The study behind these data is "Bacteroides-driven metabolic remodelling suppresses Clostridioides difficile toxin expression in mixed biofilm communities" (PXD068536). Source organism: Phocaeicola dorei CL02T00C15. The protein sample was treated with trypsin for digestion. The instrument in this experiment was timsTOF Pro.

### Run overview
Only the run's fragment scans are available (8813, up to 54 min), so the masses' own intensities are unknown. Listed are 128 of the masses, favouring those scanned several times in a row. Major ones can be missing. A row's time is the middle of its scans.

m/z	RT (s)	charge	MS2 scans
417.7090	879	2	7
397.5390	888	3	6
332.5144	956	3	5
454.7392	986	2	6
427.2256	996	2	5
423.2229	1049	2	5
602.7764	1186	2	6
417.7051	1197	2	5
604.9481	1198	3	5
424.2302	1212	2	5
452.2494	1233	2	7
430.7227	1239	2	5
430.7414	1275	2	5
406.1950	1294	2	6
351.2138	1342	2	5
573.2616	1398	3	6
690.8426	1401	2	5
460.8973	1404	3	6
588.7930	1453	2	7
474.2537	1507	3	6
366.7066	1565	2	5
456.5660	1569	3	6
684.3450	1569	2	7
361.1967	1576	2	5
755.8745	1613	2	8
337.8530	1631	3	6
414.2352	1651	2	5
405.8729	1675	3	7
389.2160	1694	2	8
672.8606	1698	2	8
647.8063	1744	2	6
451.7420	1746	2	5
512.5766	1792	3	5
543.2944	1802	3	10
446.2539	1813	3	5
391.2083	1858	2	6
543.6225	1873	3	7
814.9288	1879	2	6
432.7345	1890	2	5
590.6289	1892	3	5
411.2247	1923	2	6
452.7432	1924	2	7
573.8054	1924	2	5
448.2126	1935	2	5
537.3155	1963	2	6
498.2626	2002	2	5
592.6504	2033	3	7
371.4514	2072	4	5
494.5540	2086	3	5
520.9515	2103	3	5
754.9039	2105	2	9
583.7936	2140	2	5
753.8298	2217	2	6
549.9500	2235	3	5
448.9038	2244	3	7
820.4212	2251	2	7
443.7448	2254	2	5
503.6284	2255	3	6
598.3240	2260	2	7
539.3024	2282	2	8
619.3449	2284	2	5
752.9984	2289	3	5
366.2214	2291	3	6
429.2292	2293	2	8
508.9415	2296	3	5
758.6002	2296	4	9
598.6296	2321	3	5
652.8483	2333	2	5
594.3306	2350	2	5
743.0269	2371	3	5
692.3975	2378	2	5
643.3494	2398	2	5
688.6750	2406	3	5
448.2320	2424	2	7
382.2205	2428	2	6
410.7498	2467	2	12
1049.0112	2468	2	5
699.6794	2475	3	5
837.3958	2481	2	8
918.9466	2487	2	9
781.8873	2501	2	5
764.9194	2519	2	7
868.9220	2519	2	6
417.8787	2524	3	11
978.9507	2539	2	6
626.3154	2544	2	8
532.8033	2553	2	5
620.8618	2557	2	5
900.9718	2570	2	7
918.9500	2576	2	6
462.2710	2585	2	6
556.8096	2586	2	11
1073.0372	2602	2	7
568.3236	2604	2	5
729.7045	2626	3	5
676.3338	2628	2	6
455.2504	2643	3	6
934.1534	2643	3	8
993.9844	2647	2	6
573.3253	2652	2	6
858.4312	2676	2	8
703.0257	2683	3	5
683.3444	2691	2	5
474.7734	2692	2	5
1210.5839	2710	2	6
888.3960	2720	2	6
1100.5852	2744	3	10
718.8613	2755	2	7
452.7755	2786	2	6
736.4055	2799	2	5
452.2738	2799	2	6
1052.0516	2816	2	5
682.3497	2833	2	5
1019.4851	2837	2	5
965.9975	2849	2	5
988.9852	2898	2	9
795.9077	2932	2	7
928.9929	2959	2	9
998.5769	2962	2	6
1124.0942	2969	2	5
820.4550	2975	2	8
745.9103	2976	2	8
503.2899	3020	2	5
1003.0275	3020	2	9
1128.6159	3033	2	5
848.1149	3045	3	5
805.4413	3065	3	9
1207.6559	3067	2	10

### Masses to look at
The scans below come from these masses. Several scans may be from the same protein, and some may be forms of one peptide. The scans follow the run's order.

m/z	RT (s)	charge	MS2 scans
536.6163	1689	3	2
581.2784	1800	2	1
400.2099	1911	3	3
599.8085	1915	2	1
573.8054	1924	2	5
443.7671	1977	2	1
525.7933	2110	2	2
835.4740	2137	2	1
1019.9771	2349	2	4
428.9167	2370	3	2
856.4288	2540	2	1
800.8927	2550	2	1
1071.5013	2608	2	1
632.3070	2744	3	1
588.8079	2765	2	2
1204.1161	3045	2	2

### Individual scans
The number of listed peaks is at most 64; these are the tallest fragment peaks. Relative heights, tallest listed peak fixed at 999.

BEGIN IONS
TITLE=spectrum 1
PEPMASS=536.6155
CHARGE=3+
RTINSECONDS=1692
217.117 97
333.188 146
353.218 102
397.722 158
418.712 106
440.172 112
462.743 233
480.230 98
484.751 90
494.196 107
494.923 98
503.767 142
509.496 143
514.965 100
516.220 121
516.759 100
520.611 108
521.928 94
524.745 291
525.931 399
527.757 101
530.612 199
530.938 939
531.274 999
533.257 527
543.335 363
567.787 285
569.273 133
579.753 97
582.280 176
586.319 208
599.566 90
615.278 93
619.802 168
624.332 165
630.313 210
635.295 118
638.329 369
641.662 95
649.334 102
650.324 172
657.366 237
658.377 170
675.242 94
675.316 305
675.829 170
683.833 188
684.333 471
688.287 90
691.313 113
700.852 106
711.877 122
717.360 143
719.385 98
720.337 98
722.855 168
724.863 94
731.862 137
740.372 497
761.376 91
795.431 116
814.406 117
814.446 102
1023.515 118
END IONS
Assignment: KLQTDNNHNPLWK 99%
Source protein: Aminopeptidase (CE91St7_24090, A0AA37NMY9)
Interpreted peaks:
- 531.27: precursor-NH3^3+ isotope
- 530.94: precursor-NH3^3+
- 533.26: b9^2+
- 740.37: y12^2+
- 638.33: b11^2+
- 543.34: y4
- 675.32: y11-NH3^2+
- 524.75: b9-NH3^2+
- 657.37: y5
- 586.32: b5
- 530.61: precursor-H2O^3+
- 683.83: y11^2+
- 619.80: y10^2+
- 722.86: b12-NH3^2+
- 397.72: y6^2+
- 333.19: y2
- 731.86: y12-NH3^2+
- 569.27: y9^2+
- 814.41: b7
- 353.22: b3-NH3

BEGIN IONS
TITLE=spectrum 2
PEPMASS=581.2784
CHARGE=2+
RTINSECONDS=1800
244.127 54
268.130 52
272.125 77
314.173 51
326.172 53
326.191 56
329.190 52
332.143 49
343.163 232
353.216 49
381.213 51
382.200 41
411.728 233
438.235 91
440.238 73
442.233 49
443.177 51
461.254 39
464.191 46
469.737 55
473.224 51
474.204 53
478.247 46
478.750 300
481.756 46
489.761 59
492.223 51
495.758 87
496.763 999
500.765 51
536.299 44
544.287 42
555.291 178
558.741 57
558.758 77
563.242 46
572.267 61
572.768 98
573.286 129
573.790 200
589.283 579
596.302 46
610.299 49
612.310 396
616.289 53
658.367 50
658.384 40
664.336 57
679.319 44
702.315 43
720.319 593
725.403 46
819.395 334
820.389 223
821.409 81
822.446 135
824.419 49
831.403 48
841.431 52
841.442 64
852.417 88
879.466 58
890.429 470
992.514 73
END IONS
Assignment: DGVAVMPDTEK 99%
Source protein: Aminopeptidase (CE91St7_24090, A0AA37NMY9)
Interpreted peaks:
- 720.32: y6
- 589.28: y5
- 890.43: y8
- 819.40: y7
- 343.16: b4
- 572.77: precursor-NH3^2+
- 272.13: b3
- 572.27: precursor-H2O^2+
- 244.13: a3
- 443.18: internal PDTE
- 492.22: y4
- 442.23: b5
- 702.32: y6-H2O

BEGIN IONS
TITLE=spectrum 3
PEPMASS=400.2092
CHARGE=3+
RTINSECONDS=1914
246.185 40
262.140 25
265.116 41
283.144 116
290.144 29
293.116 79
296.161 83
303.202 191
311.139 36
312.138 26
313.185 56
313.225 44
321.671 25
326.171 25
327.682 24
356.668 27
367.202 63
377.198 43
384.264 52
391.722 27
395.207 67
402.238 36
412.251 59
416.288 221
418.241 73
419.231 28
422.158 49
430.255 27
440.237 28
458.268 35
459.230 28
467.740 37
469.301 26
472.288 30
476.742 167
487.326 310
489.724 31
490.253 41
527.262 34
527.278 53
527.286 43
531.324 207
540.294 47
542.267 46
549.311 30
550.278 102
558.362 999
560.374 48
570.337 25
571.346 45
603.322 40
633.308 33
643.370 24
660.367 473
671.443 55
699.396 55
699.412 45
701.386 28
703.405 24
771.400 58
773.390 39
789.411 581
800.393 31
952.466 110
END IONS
Assignment: VFYEELKDR 99%
Source protein: Transglutaminase domain-containing protein (RVH45_23580, A0AAE4LZI8)
Interpreted peaks:
- 789.41: y6
- 660.37: y5
- 531.32: y4
- 476.74: y7^2+
- 952.47: y7
- 550.28: y8^2+
- 418.24: y3
- 395.21: y6^2+
- 771.40: y6-H2O
- 422.16: internal YEE
- 467.74: y7-H2O^2+
- 290.14: y2

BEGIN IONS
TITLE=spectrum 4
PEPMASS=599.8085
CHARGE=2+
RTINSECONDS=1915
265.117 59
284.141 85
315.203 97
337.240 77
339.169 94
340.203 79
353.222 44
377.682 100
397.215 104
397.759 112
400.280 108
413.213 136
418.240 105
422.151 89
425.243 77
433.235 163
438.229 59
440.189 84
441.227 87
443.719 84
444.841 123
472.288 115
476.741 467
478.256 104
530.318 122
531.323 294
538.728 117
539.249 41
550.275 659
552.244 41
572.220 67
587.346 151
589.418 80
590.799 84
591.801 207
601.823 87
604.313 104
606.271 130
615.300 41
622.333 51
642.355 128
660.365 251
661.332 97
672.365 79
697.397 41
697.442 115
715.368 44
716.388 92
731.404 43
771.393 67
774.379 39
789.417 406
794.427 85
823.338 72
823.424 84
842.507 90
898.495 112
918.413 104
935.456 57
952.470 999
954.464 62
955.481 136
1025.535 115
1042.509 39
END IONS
The same neutral mass as scan 3, in a different charge state and at about the same time. Shared peaks include that scan's y3, y4, y5, y6, y7, y7^2+ and y8^2+.
Assignment: VFYEELKDR 99%
Source protein: Transglutaminase domain-containing protein (RVH45_23580, A0AAE4LZI8)
Interpreted peaks:
- 952.47: y7
- 550.28: y8^2+
- 476.74: y7^2+
- 789.42: y6
- 531.32: y4
- 660.37: y5
- 642.36: y5-H2O
- 418.24: y3
- 590.80: precursor-H2O^2+
- 771.39: y6-H2O
- 935.46: y7-NH3
- 539.25: b4

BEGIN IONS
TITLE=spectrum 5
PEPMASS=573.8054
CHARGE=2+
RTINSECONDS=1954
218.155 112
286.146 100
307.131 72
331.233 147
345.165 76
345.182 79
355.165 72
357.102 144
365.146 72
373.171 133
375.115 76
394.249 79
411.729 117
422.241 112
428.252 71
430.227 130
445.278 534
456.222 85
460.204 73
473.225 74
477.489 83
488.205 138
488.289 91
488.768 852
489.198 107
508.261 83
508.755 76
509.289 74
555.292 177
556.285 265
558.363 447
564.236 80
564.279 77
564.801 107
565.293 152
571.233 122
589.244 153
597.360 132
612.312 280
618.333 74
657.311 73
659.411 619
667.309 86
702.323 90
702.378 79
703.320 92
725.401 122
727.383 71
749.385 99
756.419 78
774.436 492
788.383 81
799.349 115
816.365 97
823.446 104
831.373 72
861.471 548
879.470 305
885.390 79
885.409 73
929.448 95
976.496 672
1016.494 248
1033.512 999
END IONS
Assignment: KTEDDINLAK 90%
Source protein: Relaxase/mobilization nuclease domain-containing protein (GKD17_12025, A0A858XMY8)
Interpreted peaks:
- 445.28: y4
- 558.36: y5
- 589.24: b5
- 565.29: precursor-NH3^2+
- 331.23: y3
- 571.23: b5-H2O
- 799.35: b7-NH3
- 564.80: precursor-H2O^2+
- 816.37: b7
- 929.45: b8
- 702.32: b6
- 456.22: b8-H2O^2+
- 428.25: y4-NH3

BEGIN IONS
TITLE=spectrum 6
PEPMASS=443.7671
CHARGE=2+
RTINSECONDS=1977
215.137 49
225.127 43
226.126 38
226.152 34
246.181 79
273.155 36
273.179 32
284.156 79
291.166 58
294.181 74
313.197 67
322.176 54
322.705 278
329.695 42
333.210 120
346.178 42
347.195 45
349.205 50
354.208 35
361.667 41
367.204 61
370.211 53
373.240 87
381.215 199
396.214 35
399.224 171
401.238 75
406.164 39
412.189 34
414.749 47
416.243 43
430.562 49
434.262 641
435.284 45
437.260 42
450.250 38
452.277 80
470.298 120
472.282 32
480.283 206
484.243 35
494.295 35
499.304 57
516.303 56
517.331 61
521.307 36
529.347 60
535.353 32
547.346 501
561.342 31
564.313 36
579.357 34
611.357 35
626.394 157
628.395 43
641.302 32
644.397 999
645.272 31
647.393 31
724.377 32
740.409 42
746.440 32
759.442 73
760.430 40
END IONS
Assignment: ELPITSVK 95%
Source protein: Aminopeptidase (CE91St7_24090, A0AA37NMY9)
Interpreted peaks:
- 644.40: y6
- 434.26: y4
- 547.35: y5
- 322.71: y6^2+
- 399.22: internal PITS
- 626.39: y6-H2O
- 333.21: y3
- 246.18: y2
- 401.24: internal ITSV
- 322.18: b3-H2O
- 215.14: a2
- 225.13: b2-H2O
- 740.41: b7

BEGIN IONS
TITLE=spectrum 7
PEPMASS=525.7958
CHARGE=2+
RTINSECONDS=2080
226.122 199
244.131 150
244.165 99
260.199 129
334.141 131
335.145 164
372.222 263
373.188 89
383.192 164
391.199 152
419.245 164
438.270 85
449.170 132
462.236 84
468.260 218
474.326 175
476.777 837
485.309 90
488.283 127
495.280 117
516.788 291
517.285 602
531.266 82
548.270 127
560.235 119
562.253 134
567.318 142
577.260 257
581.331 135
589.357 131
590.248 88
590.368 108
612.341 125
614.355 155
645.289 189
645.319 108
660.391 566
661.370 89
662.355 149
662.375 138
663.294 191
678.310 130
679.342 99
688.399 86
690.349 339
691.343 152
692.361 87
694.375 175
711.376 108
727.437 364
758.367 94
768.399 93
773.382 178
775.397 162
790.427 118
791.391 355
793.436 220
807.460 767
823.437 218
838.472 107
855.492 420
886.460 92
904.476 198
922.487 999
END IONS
Assignment: KDFADLTIK 99%
Source protein: Beta-lactamase-inhibitor-like PepSY-like domain-containing protein (CE91St7_46580, A0AA37NJR6)
Interpreted peaks:
- 922.49: y8
- 807.46: y7
- 517.29: precursor-NH3^2+
- 660.39: y6
- 791.39: b7
- 690.35: b6
- 516.79: precursor-H2O^2+
- 577.26: b5
- 226.12: b2-H2O
- 904.48: b8
- 773.38: b7-H2O
- 474.33: y4
- 391.20: b3
- 244.13: b2
- 662.36: a6
- 449.17: internal DFAD
- 589.36: y5
- 334.14: internal DFA
- 260.20: y2
- 560.24: b5-NH3
- 790.43: y7-NH3
- 886.46: b8-H2O
- 373.19: b3-H2O
- 462.24: b4

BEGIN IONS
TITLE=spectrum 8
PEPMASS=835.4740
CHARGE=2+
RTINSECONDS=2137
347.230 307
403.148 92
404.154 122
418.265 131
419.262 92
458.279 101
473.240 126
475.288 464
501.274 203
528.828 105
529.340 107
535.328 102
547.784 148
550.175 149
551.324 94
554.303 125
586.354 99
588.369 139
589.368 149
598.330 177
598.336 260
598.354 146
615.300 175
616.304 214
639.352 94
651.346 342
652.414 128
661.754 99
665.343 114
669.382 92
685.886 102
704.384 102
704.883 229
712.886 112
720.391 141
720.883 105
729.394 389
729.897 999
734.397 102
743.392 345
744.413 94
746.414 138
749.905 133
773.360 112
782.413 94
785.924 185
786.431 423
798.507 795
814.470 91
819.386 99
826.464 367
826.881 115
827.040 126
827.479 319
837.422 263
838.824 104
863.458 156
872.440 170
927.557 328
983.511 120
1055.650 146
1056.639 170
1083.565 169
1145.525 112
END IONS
Assignment: VLSAEDKEPLIGATVK 99%
Source protein: TonB-dependent receptor (DWW04_20740, A0A412YUG1)
Interpreted peaks:
- 798.51: y8
- 475.29: y5
- 729.39: y14^2+
- 826.46: precursor-H2O^2+
- 743.39: b7
- 927.56: y9
- 347.23: y3
- 785.92: y15^2+
- 598.33: b11^2+
- 615.30: b6
- 872.44: b8
- 1055.65: y10
- 720.39: y14-H2O^2+
- 588.37: y6
- 418.27: y4
- 712.89: b14^2+
- 720.88: y14-NH3^2+
- 685.89: y13^2+
- 704.38: b14-NH3^2+
- 403.15: internal SAED

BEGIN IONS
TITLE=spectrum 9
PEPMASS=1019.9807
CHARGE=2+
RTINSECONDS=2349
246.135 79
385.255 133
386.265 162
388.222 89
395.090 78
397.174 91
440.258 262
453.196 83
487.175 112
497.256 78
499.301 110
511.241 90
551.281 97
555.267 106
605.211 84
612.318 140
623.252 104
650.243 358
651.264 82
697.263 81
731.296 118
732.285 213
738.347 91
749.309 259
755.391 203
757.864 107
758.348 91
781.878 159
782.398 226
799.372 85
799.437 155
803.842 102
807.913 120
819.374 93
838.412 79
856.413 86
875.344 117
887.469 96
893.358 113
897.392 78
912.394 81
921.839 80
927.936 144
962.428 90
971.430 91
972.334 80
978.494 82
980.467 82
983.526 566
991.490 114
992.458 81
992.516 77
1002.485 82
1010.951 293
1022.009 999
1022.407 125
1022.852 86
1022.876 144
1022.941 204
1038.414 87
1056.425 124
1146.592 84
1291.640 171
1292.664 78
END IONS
Assignment: DAEGNYVGSYPSSNVNPLR 90%
Source protein: TonB-dependent receptor (DWW04_20740, A0A412YUG1)
Interpreted peaks:
- 983.53: y9
- 650.24: b6
- 1010.95: precursor-H2O^2+
- 749.31: b7
- 732.29: b7-NH3
- 799.44: y7
- 385.26: y3
- 1056.43: b10
- 731.30: b7-H2O
- 875.34: b9-H2O
- 893.36: b9
- 487.18: b5
- 499.30: y4
- 1038.41: b10-H2O
- 1146.59: y10

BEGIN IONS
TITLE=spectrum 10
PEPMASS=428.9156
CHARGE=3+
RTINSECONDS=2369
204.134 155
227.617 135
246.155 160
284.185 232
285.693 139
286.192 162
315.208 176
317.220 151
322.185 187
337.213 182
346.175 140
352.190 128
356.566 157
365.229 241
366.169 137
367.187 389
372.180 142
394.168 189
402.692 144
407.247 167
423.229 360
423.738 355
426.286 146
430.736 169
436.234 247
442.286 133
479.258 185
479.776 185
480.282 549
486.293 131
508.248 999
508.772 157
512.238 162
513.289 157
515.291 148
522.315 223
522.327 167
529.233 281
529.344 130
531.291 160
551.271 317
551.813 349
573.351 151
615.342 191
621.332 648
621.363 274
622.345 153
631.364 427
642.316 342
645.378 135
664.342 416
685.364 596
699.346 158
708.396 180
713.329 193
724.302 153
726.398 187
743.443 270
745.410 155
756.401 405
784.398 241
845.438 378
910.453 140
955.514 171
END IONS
Assignment: AIAAIHDIYLGK 90%
Source protein: Aminopeptidase (CE91St7_24090, A0AA37NMY9)
Interpreted peaks:
- 480.28: y4
- 845.44: y7
- 423.23: y7^2+
- 479.78: y8^2+
- 708.40: y6
- 204.13: y2
- 317.22: y3
- 515.29: y9^2+

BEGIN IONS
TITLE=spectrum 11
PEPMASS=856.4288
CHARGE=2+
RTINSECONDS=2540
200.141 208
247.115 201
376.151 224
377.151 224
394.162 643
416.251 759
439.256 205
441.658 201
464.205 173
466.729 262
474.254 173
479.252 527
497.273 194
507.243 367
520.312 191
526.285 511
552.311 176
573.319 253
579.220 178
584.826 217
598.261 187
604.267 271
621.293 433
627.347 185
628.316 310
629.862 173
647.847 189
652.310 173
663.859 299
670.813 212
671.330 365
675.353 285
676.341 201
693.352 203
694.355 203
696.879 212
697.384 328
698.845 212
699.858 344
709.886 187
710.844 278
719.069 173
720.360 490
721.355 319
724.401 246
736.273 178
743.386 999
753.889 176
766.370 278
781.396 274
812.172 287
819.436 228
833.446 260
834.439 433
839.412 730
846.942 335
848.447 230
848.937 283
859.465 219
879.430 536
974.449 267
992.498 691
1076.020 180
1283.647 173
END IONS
Assignment: YTEINVIDNYAPTAK 90%
Source protein: Transglutaminase domain-containing protein (RVH45_23580, A0AAE4LZI8)
Interpreted peaks:
- 416.25: y4
- 992.50: y9
- 394.16: b3
- 879.43: y8
- 479.25: a4
- 720.36: b6
- 621.29: b5
- 507.24: b4
- 604.27: b5-NH3
- 833.45: b7
- 376.15: b3-H2O
- 200.14: y2-H2O

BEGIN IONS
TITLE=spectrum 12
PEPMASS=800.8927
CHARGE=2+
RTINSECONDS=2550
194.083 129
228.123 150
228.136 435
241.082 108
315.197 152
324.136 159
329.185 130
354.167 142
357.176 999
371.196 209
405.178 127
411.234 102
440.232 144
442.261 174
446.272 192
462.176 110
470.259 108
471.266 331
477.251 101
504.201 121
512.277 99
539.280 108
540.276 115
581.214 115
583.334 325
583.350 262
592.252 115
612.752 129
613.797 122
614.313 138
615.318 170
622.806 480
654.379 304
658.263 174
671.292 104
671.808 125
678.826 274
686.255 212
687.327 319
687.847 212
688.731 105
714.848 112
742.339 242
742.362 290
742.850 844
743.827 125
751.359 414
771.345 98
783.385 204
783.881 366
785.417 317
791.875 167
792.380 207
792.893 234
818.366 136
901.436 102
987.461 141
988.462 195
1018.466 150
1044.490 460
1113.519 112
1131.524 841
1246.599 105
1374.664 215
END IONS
Assignment: VQELSGSDMAHWLK 99%
Source protein: Aminopeptidase (CE91St7_24090, A0AA37NMY9)
Interpreted peaks:
- 357.18: b3
- 742.85: y13-NH3^2+
- 1131.52: y10
- 622.81: y11^2+
- 1044.49: y9
- 228.14: b2
- 751.36: y13^2+
- 583.33: y4
- 687.33: y12^2+
- 785.42: y6
- 654.38: y5
- 742.36: y13-H2O^2+
- 792.38: precursor-NH3^2+
- 446.27: y3
- 791.88: precursor-H2O^2+
- 987.46: y8
- 614.31: b6
- 329.19: a3
- 613.80: y11-H2O^2+
- 1113.52: y10-H2O
- 470.26: b4
- 539.28: b5-H2O
- 671.29: b12^2+

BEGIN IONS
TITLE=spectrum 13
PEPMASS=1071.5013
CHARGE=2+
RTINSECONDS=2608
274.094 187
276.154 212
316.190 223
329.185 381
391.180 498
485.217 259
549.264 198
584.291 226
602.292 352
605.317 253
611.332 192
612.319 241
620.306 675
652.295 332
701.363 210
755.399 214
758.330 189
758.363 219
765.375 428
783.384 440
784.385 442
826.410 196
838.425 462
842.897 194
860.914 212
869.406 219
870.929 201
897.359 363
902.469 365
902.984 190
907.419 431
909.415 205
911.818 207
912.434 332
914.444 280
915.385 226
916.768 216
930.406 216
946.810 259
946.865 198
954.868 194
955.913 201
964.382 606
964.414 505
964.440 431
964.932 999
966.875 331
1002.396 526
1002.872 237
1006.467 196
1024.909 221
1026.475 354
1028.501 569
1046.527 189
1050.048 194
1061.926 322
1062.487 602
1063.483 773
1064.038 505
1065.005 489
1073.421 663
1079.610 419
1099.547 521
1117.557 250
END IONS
Assignment: TINPDEIMTTNSGYTLDEK 99%
Source protein: Uncharacterized protein (FSA04_01995, A0A1Y4PU29)
Interpreted peaks:
- 1062.49: precursor-H2O^2+
- 391.18: y3
- 784.39: b7 isotope
- 783.38: b7
- 907.42: y16^2+
- 964.44: y17^2+
- 765.38: b7-H2O
- 329.19: b3
- 1026.48: y9
- 652.30: b6-H2O
- 912.43: y8
- 914.44: b8
- 605.32: y5
- 755.40: a7
- 276.15: y2
- 955.91: y17-NH3^2+

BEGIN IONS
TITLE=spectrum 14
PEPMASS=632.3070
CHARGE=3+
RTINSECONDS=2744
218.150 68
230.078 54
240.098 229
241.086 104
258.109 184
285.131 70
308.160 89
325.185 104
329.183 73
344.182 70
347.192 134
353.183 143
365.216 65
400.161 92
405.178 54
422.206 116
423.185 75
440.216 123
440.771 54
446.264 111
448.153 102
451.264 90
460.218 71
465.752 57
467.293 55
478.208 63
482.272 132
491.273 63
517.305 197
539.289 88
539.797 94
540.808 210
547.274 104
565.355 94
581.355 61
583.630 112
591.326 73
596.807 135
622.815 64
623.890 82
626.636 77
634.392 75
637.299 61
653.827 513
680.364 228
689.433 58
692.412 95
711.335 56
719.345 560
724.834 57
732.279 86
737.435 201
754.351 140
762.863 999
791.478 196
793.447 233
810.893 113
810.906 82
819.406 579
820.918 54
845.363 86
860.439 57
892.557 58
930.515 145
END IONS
Assignment: EQLSMNDFHLYAVEAK 99%
Source protein: NigD-like C-terminal beta sandwich domain-containing protein (CE91St7_28160, A0A076IR86)
Interpreted peaks:
- 762.86: y13^2+
- 819.41: y14^2+
- 719.35: y12^2+
- 653.83: y11^2+
- 793.45: y7
- 240.10: b2-H2O
- 680.36: y6
- 517.31: y5
- 258.11: b2
- 930.52: y8
- 353.18: b3-H2O
- 754.35: y13-NH3^2+
- 596.81: y10^2+
- 347.19: y3
- 440.22: b4-H2O
- 810.89: y14-NH3^2+
- 446.26: y4
- 241.09: b2-NH3
- 448.15: internal SMND
- 400.16: internal DFH
- 539.29: y9^2+
- 626.64: precursor-NH3^3+
- 329.18: y3-H2O
- 218.15: y2
- 465.75: y8^2+
- 230.08: internal ND

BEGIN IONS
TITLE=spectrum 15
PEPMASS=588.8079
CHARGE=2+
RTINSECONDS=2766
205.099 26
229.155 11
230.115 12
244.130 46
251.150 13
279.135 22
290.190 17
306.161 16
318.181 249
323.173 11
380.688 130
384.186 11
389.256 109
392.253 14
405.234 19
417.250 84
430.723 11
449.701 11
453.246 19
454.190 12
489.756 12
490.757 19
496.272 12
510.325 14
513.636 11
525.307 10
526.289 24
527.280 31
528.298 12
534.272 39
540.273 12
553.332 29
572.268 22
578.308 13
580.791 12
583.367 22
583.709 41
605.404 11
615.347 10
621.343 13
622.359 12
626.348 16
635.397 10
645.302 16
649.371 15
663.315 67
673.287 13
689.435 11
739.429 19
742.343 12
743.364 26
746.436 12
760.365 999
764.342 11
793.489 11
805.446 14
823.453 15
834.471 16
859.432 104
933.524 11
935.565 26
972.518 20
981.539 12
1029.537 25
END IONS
Assignment: FGLVPEEVMR 99%
Source protein: Aminopeptidase (CE91St7_24090, A0AA37NMY9)
Interpreted peaks:
- 760.37: y6
- 318.18: b3
- 380.69: y6^2+
- 389.26: a4
- 859.43: y7
- 417.25: b4
- 663.32: y5
- 534.27: y4
- 205.10: b2
- 1029.54: y9
- 972.52: y8
- 405.23: y3
- 290.19: a3
- 306.16: y2
- 645.30: y5-H2O

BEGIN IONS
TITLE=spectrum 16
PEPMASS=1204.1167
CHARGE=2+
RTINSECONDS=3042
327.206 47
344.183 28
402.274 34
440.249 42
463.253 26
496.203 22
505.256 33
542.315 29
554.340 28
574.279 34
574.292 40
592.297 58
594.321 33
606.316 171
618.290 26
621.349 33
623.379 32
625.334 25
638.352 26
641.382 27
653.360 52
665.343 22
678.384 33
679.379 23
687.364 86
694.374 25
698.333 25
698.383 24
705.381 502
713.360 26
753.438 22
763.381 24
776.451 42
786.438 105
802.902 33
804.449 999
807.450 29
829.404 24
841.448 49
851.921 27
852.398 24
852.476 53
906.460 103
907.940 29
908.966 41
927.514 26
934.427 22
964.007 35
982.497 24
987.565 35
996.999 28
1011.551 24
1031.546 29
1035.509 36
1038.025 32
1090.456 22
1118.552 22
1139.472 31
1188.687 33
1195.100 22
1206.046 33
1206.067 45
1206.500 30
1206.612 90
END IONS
Assignment: VVYTELVPEITQEPDYEAALK 90%
Source protein: Thiol peroxidase (tpx, A0A0K2HP10)
Interpreted peaks:
- 804.45: b7
- 705.38: b6
- 786.44: b7-H2O
- 906.46: y8
- 687.36: b6-H2O
- 592.30: b5
- 776.45: a7
- 574.29: b5-H2O
- 1035.51: y9
- 964.01: y17-H2O^2+
- 402.27: y4
- 344.18: internal TEL
- 851.92: y15^2+
- 463.25: b4
- 694.37: y6
- 698.33: internal PEITQE
- 1195.10: precursor-H2O^2+

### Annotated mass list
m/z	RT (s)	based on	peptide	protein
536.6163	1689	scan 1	KLQTDNNHNPLWK	Aminopeptidase (A0AA37NMY9)
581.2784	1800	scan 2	DGVAVMPDTEK	Aminopeptidase (A0AA37NMY9)
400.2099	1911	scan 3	VFYEELKDR	Transglutaminase domain-containing protein (A0AAE4LZI8)
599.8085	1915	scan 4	VFYEELKDR	Transglutaminase domain-containing protein (A0AAE4LZI8)
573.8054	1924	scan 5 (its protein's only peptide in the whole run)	KTEDDINLAK	Relaxase/mobilization nuclease domain-containing protein (A0A858XMY8) (rests on one peptide)
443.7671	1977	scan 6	ELPITSVK	Aminopeptidase (A0AA37NMY9)
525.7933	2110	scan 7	KDFADLTIK	Beta-lactamase-inhibitor-like PepSY-like domain-containing protein (A0AA37NJR6)
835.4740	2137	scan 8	VLSAEDKEPLIGATVK	TonB-dependent receptor (A0A412YUG1)
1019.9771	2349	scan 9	DAEGNYVGSYPSSNVNPLR	TonB-dependent receptor (A0A412YUG1)
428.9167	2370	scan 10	AIAAIHDIYLGK	Aminopeptidase (A0AA37NMY9)
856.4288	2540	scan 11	YTEINVIDNYAPTAK	Transglutaminase domain-containing protein (A0AAE4LZI8)
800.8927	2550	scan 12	VQELSGSDMAHWLK	Aminopeptidase (A0AA37NMY9)
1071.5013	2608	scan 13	TINPDEIMTTNSGYTLDEK	Uncharacterized protein (A0A1Y4PU29)
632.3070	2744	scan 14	EQLSMNDFHLYAVEAK	NigD-like C-terminal beta sandwich domain-containing protein (A0A076IR86)
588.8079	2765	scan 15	FGLVPEEVMR	Aminopeptidase (A0AA37NMY9)
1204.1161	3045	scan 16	VVYTELVPEITQEPDYEAALK	tpx

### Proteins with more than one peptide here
- Scans 1, 2, 6, 10, 12 and 15: 6 peptides of Aminopeptidase (CE91St7_24090, A0AA37NMY9). These scans cover residues 51-58, 131-140, 173-185, 187-198 and 290-314 of its 415 residues.
- Scans 3, 4 and 11: 2 peptides of Transglutaminase domain-containing protein (RVH45_23580, A0AAE4LZI8). These scans cover residues 132-140 and 276-290 of its 887 residues.
- Scans 8 and 9: 2 peptides of TonB-dependent receptor (DWW04_20740, A0A412YUG1). These scans cover residues 30-45 and 432-450 of its 1024 residues.